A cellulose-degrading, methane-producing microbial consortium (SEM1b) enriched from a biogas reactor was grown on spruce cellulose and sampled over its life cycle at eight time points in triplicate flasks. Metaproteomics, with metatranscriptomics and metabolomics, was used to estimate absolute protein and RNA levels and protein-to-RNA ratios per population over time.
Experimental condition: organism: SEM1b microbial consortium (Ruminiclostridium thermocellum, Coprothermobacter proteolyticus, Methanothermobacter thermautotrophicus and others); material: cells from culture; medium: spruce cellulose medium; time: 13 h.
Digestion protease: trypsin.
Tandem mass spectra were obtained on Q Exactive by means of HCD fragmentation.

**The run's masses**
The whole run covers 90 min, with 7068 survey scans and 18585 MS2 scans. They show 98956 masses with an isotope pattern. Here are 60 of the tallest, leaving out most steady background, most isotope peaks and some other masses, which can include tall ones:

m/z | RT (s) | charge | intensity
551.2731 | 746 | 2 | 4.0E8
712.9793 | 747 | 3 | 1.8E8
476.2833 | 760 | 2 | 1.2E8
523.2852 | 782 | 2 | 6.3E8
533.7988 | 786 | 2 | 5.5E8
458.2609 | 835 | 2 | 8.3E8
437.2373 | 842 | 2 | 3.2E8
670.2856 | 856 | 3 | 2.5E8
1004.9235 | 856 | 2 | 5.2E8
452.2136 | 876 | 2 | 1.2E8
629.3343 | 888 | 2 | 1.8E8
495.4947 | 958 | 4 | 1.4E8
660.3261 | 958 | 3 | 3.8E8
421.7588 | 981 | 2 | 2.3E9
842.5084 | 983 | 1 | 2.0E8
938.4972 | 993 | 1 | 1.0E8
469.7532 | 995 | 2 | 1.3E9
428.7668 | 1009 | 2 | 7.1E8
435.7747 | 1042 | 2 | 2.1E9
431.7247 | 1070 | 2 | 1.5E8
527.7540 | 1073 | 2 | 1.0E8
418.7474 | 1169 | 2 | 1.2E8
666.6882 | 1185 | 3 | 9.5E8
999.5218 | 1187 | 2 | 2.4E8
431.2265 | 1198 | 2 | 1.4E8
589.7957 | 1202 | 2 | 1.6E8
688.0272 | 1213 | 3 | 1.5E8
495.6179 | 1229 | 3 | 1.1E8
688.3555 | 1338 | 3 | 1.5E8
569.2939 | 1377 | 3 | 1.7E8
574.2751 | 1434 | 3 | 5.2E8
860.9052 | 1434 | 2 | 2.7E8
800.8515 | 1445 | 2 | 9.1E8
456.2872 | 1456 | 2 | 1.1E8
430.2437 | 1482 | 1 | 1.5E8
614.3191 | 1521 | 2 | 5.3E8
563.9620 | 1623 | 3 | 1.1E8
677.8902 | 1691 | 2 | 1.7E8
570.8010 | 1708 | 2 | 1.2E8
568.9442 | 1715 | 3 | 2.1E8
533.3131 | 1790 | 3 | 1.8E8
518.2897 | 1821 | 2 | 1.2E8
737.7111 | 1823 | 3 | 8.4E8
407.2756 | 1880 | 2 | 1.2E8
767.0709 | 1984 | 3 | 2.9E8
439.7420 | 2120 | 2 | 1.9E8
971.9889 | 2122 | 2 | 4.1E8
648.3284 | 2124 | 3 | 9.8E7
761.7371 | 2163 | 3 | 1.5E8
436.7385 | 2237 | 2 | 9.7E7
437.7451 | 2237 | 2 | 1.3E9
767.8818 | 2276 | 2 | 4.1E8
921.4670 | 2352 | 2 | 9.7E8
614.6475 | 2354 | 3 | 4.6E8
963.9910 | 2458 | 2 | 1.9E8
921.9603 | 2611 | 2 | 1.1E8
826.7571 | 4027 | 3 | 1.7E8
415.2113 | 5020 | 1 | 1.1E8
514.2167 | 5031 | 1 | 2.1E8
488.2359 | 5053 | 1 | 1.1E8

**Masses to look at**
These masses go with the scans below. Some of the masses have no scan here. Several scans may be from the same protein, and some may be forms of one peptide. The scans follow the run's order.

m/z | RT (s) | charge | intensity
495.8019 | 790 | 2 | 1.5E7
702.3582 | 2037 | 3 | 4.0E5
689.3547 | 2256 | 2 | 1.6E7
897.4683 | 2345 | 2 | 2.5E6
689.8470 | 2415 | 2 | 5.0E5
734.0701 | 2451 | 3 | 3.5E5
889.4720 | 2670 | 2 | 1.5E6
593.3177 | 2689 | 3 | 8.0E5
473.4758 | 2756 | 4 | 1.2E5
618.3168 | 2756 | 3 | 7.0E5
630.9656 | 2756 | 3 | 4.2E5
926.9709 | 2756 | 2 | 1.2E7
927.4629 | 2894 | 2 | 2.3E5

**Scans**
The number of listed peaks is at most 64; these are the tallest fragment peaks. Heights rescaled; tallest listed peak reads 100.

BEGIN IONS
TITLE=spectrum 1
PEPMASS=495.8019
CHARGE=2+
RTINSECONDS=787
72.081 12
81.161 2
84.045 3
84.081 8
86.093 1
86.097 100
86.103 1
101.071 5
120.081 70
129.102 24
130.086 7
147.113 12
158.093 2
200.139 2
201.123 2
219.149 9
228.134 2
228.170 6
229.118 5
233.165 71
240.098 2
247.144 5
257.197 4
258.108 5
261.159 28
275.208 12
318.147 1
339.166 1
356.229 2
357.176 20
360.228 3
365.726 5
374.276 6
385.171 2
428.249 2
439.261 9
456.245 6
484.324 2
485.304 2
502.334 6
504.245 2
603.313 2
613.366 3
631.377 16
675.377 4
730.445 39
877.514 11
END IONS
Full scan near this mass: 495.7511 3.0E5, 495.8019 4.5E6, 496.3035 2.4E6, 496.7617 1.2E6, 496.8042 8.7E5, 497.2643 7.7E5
Ranked matches:
  LFVEQVKK - 99%
Source protein: Large ribosomal subunit protein uL10 (rplJ, B5Y932, Coprothermobacter proteolyticus)
Matched peaks:
72.081,V immonium
84.045,E-H2O immonium
84.081,K-NH3 immonium
86.097,L/I immonium
101.071,Q immonium
120.081,F immonium
129.102,y1-H2O
130.086,y1-NH3
147.113,y1
200.139,QV-CO internal
201.123,VE-CO internal
219.149,FV-CO internal
228.134,QV internal
228.170,VK internal
229.118,VE internal
233.165,a2
240.098,EQ-H2O internal
247.144,FV internal
257.197,y2-H2O
258.108,EQ internal
261.159,b2
275.208,y2
339.166,VEQ-H2O internal
356.229,QVK internal
357.176,VEQ internal
360.228,b3
365.726,y6++
374.276,y3
439.261,y7++
456.245,VEQV internal
484.324,y4-H2O
485.304,y4-NH3
502.334,y4
504.245,FVEQ internal
613.366,y5-H2O
631.377,y5
730.445,y6
877.514,y7

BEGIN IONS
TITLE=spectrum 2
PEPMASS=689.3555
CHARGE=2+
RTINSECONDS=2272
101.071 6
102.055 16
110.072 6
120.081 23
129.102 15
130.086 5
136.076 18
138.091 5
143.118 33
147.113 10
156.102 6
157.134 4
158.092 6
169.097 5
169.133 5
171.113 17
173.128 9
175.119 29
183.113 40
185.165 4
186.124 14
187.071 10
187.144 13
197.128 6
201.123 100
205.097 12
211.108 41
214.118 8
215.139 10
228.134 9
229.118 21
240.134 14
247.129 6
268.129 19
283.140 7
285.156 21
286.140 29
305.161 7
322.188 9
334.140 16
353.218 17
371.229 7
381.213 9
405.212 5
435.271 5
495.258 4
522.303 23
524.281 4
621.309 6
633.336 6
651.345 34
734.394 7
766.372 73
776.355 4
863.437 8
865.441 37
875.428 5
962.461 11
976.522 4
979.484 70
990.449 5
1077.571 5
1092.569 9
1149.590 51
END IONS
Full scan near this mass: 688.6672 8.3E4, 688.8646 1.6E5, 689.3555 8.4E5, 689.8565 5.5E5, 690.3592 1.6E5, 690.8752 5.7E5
Ranked matches:
  EVGLNVDESLFR - 99%
Source protein: Large ribosomal subunit protein uL10 (rplJ, B5Y932, Coprothermobacter proteolyticus)
Matched peaks:
102.055,a1
120.081,F immonium
143.118,GL-CO internal
158.092,y1-NH3
171.113,GL internal
175.119,y1
186.124,NV-CO internal
201.123,a2
211.108,b2-H2O
214.118,NV internal
228.134,LN internal
229.118,b2
268.129,b3-H2O
285.156,GLN internal
286.140,b3
305.161,y2-NH3
322.188,y2
381.213,b4-H2O
435.271,y3
495.258,b5-H2O
522.303,y4
633.336,y5-H2O
651.345,y5
766.372,y6
865.441,y7
962.461,y8-NH3
979.484,y8
1092.569,y9
1149.590,y10

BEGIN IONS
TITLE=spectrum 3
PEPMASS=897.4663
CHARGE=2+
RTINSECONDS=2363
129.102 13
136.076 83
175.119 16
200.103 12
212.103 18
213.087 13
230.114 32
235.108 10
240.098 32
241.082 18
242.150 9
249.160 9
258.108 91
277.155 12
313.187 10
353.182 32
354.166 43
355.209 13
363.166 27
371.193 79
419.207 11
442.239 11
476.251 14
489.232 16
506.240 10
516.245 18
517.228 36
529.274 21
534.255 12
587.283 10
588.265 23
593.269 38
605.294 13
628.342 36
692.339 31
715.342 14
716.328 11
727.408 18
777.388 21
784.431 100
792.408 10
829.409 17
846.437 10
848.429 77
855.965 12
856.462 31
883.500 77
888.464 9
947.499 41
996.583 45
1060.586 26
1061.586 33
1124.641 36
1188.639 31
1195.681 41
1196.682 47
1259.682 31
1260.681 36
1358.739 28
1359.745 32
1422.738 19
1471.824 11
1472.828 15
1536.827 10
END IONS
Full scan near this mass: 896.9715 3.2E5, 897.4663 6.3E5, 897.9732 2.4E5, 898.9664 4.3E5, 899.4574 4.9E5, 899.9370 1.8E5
Ranked matches:
  QELYAQLVGVVSSPM[Oxidation]R picked at isotope +1 - 98%
Source protein: Large ribosomal subunit protein uL10 (rplJ, B5Y932, Coprothermobacter proteolyticus)
Matched peaks:
136.076,Y immonium
175.119,y1
200.103,AQ internal
230.114,a2
235.108,YA internal
240.098,b2-H2O
241.082,b2-NH3
242.150,QL internal
249.160,LY-CO internal
258.108,b2
277.155,LY internal
313.187,AQL internal
353.182,b3-H2O
354.166,b3-NH3
355.209,y3-CH4SO
363.166,YAQ internal
371.193,b3
419.207,y3
442.239,y4-CH4SO
476.251,LYAQ internal
506.240,y4
516.245,b4-H2O
517.228,b4-NH3
529.274,y5-CH4SO
534.255,b4
587.283,b5-H2O
588.265,b5-NH3
593.269,y5
605.294,b5
628.342,y6-CH4SO
692.339,y6
715.342,b6-H2O
716.328,b6-NH3
727.408,y7-CH4SO
784.431,y8-CH4SO
829.409,b7-NH3
846.437,b7
848.429,y8
883.500,y9-CH4SO
947.499,y9
996.583,y10-CH4SO
1060.586,y10
1061.586,y10 isotope
1124.641,y11-CH4SO
1188.639,y11
1195.681,y12-CH4SO
1196.682,y12-CH4SO isotope
1259.682,y12
1260.681,y12 isotope
1358.739,y13-CH4SO
1359.745,y13-CH4SO isotope
1422.738,y13
1471.824,y14-CH4SO
1472.828,y14-CH4SO isotope

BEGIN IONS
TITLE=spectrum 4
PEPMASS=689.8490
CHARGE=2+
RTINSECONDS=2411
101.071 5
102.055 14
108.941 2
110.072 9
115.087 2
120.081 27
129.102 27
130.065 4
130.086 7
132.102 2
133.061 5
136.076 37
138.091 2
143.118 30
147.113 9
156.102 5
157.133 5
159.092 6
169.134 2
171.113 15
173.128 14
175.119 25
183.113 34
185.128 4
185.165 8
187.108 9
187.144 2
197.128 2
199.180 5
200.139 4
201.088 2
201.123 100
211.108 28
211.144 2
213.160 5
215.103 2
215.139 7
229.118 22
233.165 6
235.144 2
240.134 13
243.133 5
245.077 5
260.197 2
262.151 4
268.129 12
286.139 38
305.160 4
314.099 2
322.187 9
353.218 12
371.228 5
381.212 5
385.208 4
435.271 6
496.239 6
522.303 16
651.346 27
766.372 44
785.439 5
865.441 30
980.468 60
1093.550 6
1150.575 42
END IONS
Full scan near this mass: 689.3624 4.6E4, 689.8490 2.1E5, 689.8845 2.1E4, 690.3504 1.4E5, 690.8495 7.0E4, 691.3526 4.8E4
Relative to scan 2, the neutral mass is about 0.99 Da heavier. The peaks in common include scan 2's b3, y1, y2, y3, y4, y5, y6 and y7. Moved by the same mass: scan 2's y8 to 980.468, y9 to 1093.550, y10 to 1150.575.
Ranked matches:
  EVGLN[Deamidated]VDESLFR - 99%
Source protein: Large ribosomal subunit protein uL10 (rplJ, B5Y932, Coprothermobacter proteolyticus)
Matched peaks:
102.055,a1
120.081,F immonium
143.118,GL-CO internal
171.113,GL internal
175.119,y1
187.108,N[Deamidated]V-CO internal
201.123,a2
211.108,b2-H2O
215.103,N[Deamidated]V internal
229.118,b2
245.077,DE internal
268.129,b3-H2O
286.139,b3
305.160,y2-NH3
322.187,y2
381.212,b4-H2O
385.208,VGLN[Deamidated] internal
435.271,y3
496.239,b5-H2O
522.303,y4
651.346,y5
766.372,y6
865.441,y7
980.468,y8
1093.550,y9
1150.575,y10

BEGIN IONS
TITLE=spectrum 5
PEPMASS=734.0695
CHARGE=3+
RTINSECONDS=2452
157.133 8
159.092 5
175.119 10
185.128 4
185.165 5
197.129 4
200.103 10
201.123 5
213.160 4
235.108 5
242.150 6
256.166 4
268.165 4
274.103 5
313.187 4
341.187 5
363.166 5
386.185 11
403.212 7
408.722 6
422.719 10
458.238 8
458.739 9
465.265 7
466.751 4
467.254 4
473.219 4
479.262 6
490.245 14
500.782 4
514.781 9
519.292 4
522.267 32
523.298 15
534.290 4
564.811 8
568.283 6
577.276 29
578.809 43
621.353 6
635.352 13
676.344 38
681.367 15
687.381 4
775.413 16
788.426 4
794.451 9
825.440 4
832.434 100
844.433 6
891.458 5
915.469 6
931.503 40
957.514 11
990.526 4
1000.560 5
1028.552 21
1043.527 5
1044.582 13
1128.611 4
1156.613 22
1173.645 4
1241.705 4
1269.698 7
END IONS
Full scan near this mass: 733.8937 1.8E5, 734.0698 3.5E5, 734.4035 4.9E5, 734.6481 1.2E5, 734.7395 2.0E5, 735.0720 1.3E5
Ranked matches:
  LPGRQELYAQLVGVVSSPMR - 99%
Source protein: Large ribosomal subunit protein uL10 (rplJ, B5Y932, Coprothermobacter proteolyticus)
Matched peaks:
175.119,y1
185.165,LV-CO internal
200.103,AQ internal
213.160,LV internal
235.108,YA internal
242.150,QL internal
256.166,VGV internal
268.165,b3
313.187,AQL internal
341.187,b6++
363.166,YAQ internal
386.185,y3-NH3
403.212,y3
473.219,y4-NH3
479.262,b8++
490.245,y4
514.781,b9++
568.283,PGRQE internal
577.276,y5
578.809,b10++
635.352,b11++
676.344,y6
681.367,b6
775.413,y7
794.451,b7
832.434,y8
931.503,y9
957.514,b8
1000.560,a9
1028.552,b9
1044.582,y10
1128.611,a10
1156.613,b10
1241.705,a11
1269.698,b11

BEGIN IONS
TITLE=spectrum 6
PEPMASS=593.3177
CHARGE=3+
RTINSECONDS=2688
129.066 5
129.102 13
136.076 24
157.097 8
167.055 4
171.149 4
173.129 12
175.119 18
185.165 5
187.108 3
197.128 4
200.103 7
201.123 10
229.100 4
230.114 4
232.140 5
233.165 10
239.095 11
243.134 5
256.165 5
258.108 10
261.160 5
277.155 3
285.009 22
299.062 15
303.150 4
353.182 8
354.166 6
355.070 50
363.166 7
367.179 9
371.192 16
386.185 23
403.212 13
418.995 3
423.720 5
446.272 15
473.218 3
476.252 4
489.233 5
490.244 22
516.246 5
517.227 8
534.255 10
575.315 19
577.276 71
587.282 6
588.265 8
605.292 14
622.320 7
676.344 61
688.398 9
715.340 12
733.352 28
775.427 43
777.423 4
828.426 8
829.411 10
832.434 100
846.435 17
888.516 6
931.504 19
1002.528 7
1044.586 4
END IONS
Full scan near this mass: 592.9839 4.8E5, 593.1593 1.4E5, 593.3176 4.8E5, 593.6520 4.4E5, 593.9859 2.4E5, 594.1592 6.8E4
Ranked matches:
  QELYAQLVGVVSSPMR picked at isotope +1 - 99%
Source protein: Large ribosomal subunit protein uL10 (rplJ, B5Y932, Coprothermobacter proteolyticus)
Matched peaks:
129.102,VG-CO internal
136.076,Y immonium
157.097,VG internal
175.119,y1
187.108,VS internal
200.103,AQ internal
229.100,PM internal
230.114,a2
243.134,EL internal
256.165,VGV internal
258.108,b2
277.155,LY internal
353.182,b3-H2O
354.166,b3-NH3
363.166,YAQ internal
371.192,b3
386.185,y3-NH3
403.212,y3
473.218,y4-NH3
476.252,LYAQ internal
490.244,y4
516.246,b4-H2O
517.227,b4-NH3
534.255,b4
577.276,y5
587.282,b5-H2O
588.265,b5-NH3
605.292,b5
676.344,y6
715.340,b6-H2O
733.352,b6
828.426,b7-H2O
829.411,b7-NH3
832.434,y8
846.435,b7
931.504,y9
1002.528,b9
1044.586,y10

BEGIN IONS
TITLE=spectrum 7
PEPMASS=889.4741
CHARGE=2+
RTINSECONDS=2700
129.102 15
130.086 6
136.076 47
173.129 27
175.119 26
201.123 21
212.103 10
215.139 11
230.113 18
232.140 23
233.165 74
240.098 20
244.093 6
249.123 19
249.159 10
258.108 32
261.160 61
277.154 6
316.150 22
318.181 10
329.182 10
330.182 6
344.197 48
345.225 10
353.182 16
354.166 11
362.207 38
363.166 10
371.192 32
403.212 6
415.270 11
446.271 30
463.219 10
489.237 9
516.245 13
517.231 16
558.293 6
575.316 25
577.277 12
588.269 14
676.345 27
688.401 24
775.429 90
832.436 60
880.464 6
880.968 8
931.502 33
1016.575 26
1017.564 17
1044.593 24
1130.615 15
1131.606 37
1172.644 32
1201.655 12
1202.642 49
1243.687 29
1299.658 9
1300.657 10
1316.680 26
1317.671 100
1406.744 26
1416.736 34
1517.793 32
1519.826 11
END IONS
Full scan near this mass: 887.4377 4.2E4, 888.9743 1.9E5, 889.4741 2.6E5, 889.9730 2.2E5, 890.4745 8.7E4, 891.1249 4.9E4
Ranked matches:
  QELYAQLVGVVSSPMR picked at isotope +1 - 99%
Source protein: Large ribosomal subunit protein uL10 (rplJ, B5Y932, Coprothermobacter proteolyticus)
Matched peaks:
136.076,Y immonium
175.119,y1
230.113,a2
240.098,b2-H2O
258.108,b2
353.182,b3-H2O
354.166,b3-NH3
363.166,YAQ internal
371.192,b3
403.212,y3
516.245,b4-H2O
517.231,b4-NH3
577.277,y5
588.269,b5-NH3
676.345,y6
832.436,y8
931.502,y9
1044.593,y10
1172.644,y11
1243.687,y12
1406.744,y13
1519.826,y14

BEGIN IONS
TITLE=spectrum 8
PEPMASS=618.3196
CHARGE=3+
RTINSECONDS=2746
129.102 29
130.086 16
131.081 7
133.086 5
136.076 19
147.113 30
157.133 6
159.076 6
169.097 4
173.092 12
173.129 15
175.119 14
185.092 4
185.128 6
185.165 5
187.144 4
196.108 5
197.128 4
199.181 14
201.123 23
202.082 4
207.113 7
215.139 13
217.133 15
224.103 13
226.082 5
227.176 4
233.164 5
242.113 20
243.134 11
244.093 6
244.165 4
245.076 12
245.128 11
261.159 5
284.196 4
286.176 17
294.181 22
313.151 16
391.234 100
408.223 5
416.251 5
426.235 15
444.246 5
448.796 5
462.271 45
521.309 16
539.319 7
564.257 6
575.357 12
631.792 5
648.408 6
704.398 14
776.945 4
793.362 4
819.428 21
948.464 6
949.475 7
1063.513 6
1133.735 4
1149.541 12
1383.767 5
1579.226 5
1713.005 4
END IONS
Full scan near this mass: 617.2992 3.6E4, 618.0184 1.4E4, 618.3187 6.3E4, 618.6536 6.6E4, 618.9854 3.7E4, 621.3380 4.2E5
Ranked matches:
  GTTALLFSNEDELAPFK - 99%
Source protein: Large ribosomal subunit protein uL10 (rplJ, B5Y932, Coprothermobacter proteolyticus)
Matched peaks:
129.102,y1-H2O
130.086,y1-NH3
131.081,a2
147.113,y1
157.133,AL-CO internal
159.076,b2
169.097,AP internal
173.092,TA internal
185.128,AL internal
199.181,LL-CO internal
202.082,SN internal
215.139,EL-CO internal
217.133,PF-CO internal
226.082,NE-H2O internal
227.176,LL internal
233.164,LF-CO internal
242.113,b3-H2O
243.134,EL internal
244.093,NE internal
245.076,ED internal
245.128,PF internal
261.159,LF internal
286.176,TAL internal
294.181,y2
313.151,b4-H2O
391.234,y3
416.251,a5
426.235,b5-H2O
444.246,b5
462.271,y4
539.319,b6-H2O
575.357,y5
704.398,b7
819.428,y7
948.464,y8
949.475,y8 isotope
1149.541,b11

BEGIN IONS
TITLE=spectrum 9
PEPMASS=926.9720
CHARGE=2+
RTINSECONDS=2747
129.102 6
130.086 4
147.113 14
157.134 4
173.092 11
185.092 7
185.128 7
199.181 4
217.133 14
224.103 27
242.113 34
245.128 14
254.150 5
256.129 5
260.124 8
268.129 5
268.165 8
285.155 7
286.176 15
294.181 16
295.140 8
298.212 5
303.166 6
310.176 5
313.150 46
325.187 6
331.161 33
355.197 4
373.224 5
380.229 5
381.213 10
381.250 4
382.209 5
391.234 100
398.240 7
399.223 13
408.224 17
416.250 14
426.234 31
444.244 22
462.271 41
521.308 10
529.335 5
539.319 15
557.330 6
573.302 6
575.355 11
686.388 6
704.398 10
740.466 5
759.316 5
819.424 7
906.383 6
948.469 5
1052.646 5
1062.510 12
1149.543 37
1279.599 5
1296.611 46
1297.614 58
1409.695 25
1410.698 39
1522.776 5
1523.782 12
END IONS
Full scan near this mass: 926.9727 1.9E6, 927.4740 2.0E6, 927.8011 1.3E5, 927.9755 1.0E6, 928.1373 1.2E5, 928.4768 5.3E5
Same neutral mass as scan 8, at another charge and at about the same time. The peaks in common include scan 8's b11, y1, y2, y3, y4, y5, y7 and y8.
Ranked matches:
  GTTALLFSNEDELAPFK - 99%
Source protein: Large ribosomal subunit protein uL10 (rplJ, B5Y932, Coprothermobacter proteolyticus)
Matched peaks:
129.102,y1-H2O
130.086,y1-NH3
147.113,y1
157.134,AL-CO internal
173.092,TA internal
185.128,AL internal
217.133,PF-CO internal
242.113,b3-H2O
245.128,PF internal
260.124,b3
268.165,TAL-H2O internal
286.176,TAL internal
294.181,y2
298.212,ALL internal
303.166,a4
313.150,b4-H2O
331.161,b4
373.224,y3-H2O
391.234,y3
416.250,a5
426.234,b5-H2O
444.244,b5
462.271,y4
529.335,a6
539.319,b6-H2O
557.330,b6
575.355,y5
686.388,b7-H2O
704.398,b7
819.424,y7
948.469,y8
1062.510,y9
1149.543,b11
1296.611,y11
1297.614,y11 isotope
1409.695,y12
1410.698,y12 isotope
1522.776,y13

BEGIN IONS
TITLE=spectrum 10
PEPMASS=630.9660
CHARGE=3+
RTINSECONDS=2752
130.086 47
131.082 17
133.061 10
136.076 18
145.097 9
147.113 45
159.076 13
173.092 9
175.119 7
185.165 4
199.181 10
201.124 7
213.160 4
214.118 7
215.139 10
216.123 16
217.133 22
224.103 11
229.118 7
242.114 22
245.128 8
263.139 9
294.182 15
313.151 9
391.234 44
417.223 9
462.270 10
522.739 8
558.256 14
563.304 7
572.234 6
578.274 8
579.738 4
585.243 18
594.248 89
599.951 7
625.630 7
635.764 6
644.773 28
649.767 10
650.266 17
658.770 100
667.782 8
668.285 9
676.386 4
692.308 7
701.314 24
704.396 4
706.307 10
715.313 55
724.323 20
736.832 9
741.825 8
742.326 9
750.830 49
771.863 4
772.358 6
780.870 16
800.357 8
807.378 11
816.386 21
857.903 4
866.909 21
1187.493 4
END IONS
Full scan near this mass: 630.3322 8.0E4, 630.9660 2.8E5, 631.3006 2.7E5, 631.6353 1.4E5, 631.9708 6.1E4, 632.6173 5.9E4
Against scan 8, this peptide measures about 37.94 Da heavier. Recurring here: that scan's b2, b7, y1, y2, y3 and y4. Shifted by that mass: that scan's b11 to 1187.493.
Ranked matches:
  GTTALLFSNEDELAPFK with a calcium ion in place of two protons (+37.947 Da); the site is not settled - 90%
Source protein: Large ribosomal subunit protein uL10 (rplJ, B5Y932, Coprothermobacter proteolyticus)
Matched peaks:
130.086,y1-NH3
131.082,a2
145.097,TA-CO internal
147.113,y1
159.076,b2
173.092,TA internal
217.133,PF-CO internal
242.114,b3-H2O
245.128,PF internal
294.182,y2
313.151,b4-H2O
391.234,y3
462.270,y4
578.274,y15+++
585.243,y10-H2O++
594.248,y10++
667.782,y11++
668.285,y11++ isotope
704.396,b7
715.313,y12-H2O++
724.323,y12++
771.863,y13-H2O++
772.358,y13-NH3++
780.870,y13++
807.378,y14-H2O++
816.386,y14++
857.903,y15-H2O++
866.909,y15++
1187.493,b11

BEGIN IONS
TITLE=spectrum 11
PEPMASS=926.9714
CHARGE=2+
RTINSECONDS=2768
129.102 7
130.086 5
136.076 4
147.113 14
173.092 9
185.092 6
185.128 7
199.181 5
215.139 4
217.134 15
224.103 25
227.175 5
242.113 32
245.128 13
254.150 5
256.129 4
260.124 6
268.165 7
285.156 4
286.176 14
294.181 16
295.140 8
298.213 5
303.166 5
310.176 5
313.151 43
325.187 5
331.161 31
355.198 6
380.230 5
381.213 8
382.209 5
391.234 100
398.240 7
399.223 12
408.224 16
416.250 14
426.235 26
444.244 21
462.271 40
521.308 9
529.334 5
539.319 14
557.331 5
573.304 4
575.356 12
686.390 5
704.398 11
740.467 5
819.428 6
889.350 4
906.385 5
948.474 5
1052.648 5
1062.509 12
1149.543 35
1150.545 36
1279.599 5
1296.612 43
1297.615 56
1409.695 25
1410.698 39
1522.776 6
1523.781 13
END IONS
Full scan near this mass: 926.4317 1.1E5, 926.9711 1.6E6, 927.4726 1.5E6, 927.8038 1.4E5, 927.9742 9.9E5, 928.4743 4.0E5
The same precursor as scan 9 and at about the same time. Shared peaks include scan 9's y4, y5, y7, y8, y9, y11, y12 and y13.
Ranked matches:
  GTTALLFSNEDELAPFK - 99%
Source protein: Large ribosomal subunit protein uL10 (rplJ, B5Y932, Coprothermobacter proteolyticus)
Matched peaks:
129.102,y1-H2O
130.086,y1-NH3
147.113,y1
173.092,TA internal
185.128,AL internal
199.181,LL-CO internal
217.134,PF-CO internal
227.175,LL internal
242.113,b3-H2O
245.128,PF internal
260.124,b3
268.165,TAL-H2O internal
286.176,TAL internal
294.181,y2
298.213,ALL internal
303.166,a4
313.151,b4-H2O
331.161,b4
391.234,y3
416.250,a5
426.235,b5-H2O
444.244,b5
462.271,y4
529.334,a6
539.319,b6-H2O
557.331,b6
575.356,y5
686.390,b7-H2O
704.398,b7
819.428,y7
948.474,y8
1062.509,y9
1149.543,b11
1150.545,b11 isotope
1296.612,y11
1297.615,y11 isotope
1409.695,y12
1410.698,y12 isotope
1522.776,y13

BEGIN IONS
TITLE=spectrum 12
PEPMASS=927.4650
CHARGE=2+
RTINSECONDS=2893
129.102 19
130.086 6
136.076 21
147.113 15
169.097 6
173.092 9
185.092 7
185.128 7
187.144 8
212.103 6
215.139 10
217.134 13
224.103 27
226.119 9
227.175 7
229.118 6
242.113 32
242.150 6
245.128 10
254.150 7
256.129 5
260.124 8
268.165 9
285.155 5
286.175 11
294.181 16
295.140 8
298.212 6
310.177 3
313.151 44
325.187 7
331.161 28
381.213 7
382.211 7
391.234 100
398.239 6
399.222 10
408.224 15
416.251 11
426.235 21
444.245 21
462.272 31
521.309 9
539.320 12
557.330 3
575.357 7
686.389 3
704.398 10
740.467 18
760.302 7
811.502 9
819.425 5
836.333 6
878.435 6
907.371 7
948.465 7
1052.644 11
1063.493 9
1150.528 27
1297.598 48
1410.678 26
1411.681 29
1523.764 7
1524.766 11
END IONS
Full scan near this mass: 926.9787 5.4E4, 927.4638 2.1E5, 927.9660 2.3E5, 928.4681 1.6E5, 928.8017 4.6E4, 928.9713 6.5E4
Against scan 8, the neutral mass is about 0.98 Da heavier. Shared peaks include scan 8's b7, y1, y2, y3, y4, y5, y7 and y8. Moved by the same mass: scan 8's b11 to 1150.528.
Ranked matches:
  GTTALLFSN[Deamidated]EDELAPFK - 99%
Source protein: Large ribosomal subunit protein uL10 (rplJ, B5Y932, Coprothermobacter proteolyticus)
Matched peaks:
129.102,y1-H2O
130.086,y1-NH3
147.113,y1
169.097,AP internal
173.092,TA internal
185.128,AL internal
217.134,PF-CO internal
227.175,LL internal
242.113,b3-H2O
245.128,PF internal
260.124,b3
268.165,TAL-H2O internal
286.175,TAL internal
294.181,y2
298.212,ALL internal
313.151,b4-H2O
331.161,b4
391.234,y3
416.251,a5
426.235,b5-H2O
444.245,b5
462.272,y4
539.320,b6-H2O
557.330,b6
575.357,y5
686.389,b7-H2O
704.398,b7
819.425,y7
948.465,y8
1063.493,y9
1150.528,b11
1297.598,y11
1410.678,y12
1411.681,y12 isotope
1523.764,y13
1524.766,y13 isotope

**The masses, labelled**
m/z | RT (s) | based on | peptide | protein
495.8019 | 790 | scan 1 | LFVEQVKK | rplJ
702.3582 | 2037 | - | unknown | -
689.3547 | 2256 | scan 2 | EVGLNVDESLFR | rplJ
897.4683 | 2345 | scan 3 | QELYAQLVGVVSSPM[Oxidation]R picked at isotope +1 | rplJ
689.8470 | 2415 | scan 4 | EVGLN[Deamidated]VDESLFR | rplJ
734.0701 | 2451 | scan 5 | LPGRQELYAQLVGVVSSPMR | rplJ
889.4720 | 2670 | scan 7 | QELYAQLVGVVSSPMR picked at isotope +1 | rplJ
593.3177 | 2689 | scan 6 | QELYAQLVGVVSSPMR picked at isotope +1 | rplJ
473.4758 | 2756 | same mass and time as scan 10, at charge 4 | GTTALLFSNEDELAPFK + a calcium ion in place of two protons (+37.947 Da) (site open) | rplJ
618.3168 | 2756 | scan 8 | GTTALLFSNEDELAPFK | rplJ
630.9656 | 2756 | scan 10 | GTTALLFSNEDELAPFK plus a calcium ion in place of two protons (+37.947 Da), site not determined | rplJ
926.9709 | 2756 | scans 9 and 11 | GTTALLFSNEDELAPFK | rplJ
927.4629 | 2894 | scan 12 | GTTALLFSN[Deamidated]EDELAPFK | rplJ

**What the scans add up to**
- Scans 1, 2, 3, 4, 5, 6, 7, 8, 9, 10, 11 and 12: 5 peptides of Large ribosomal subunit protein uL10 (rplJ, B5Y932, Coprothermobacter proteolyticus). These scans cover residues 66-102 and 129-148 of its 176 residues.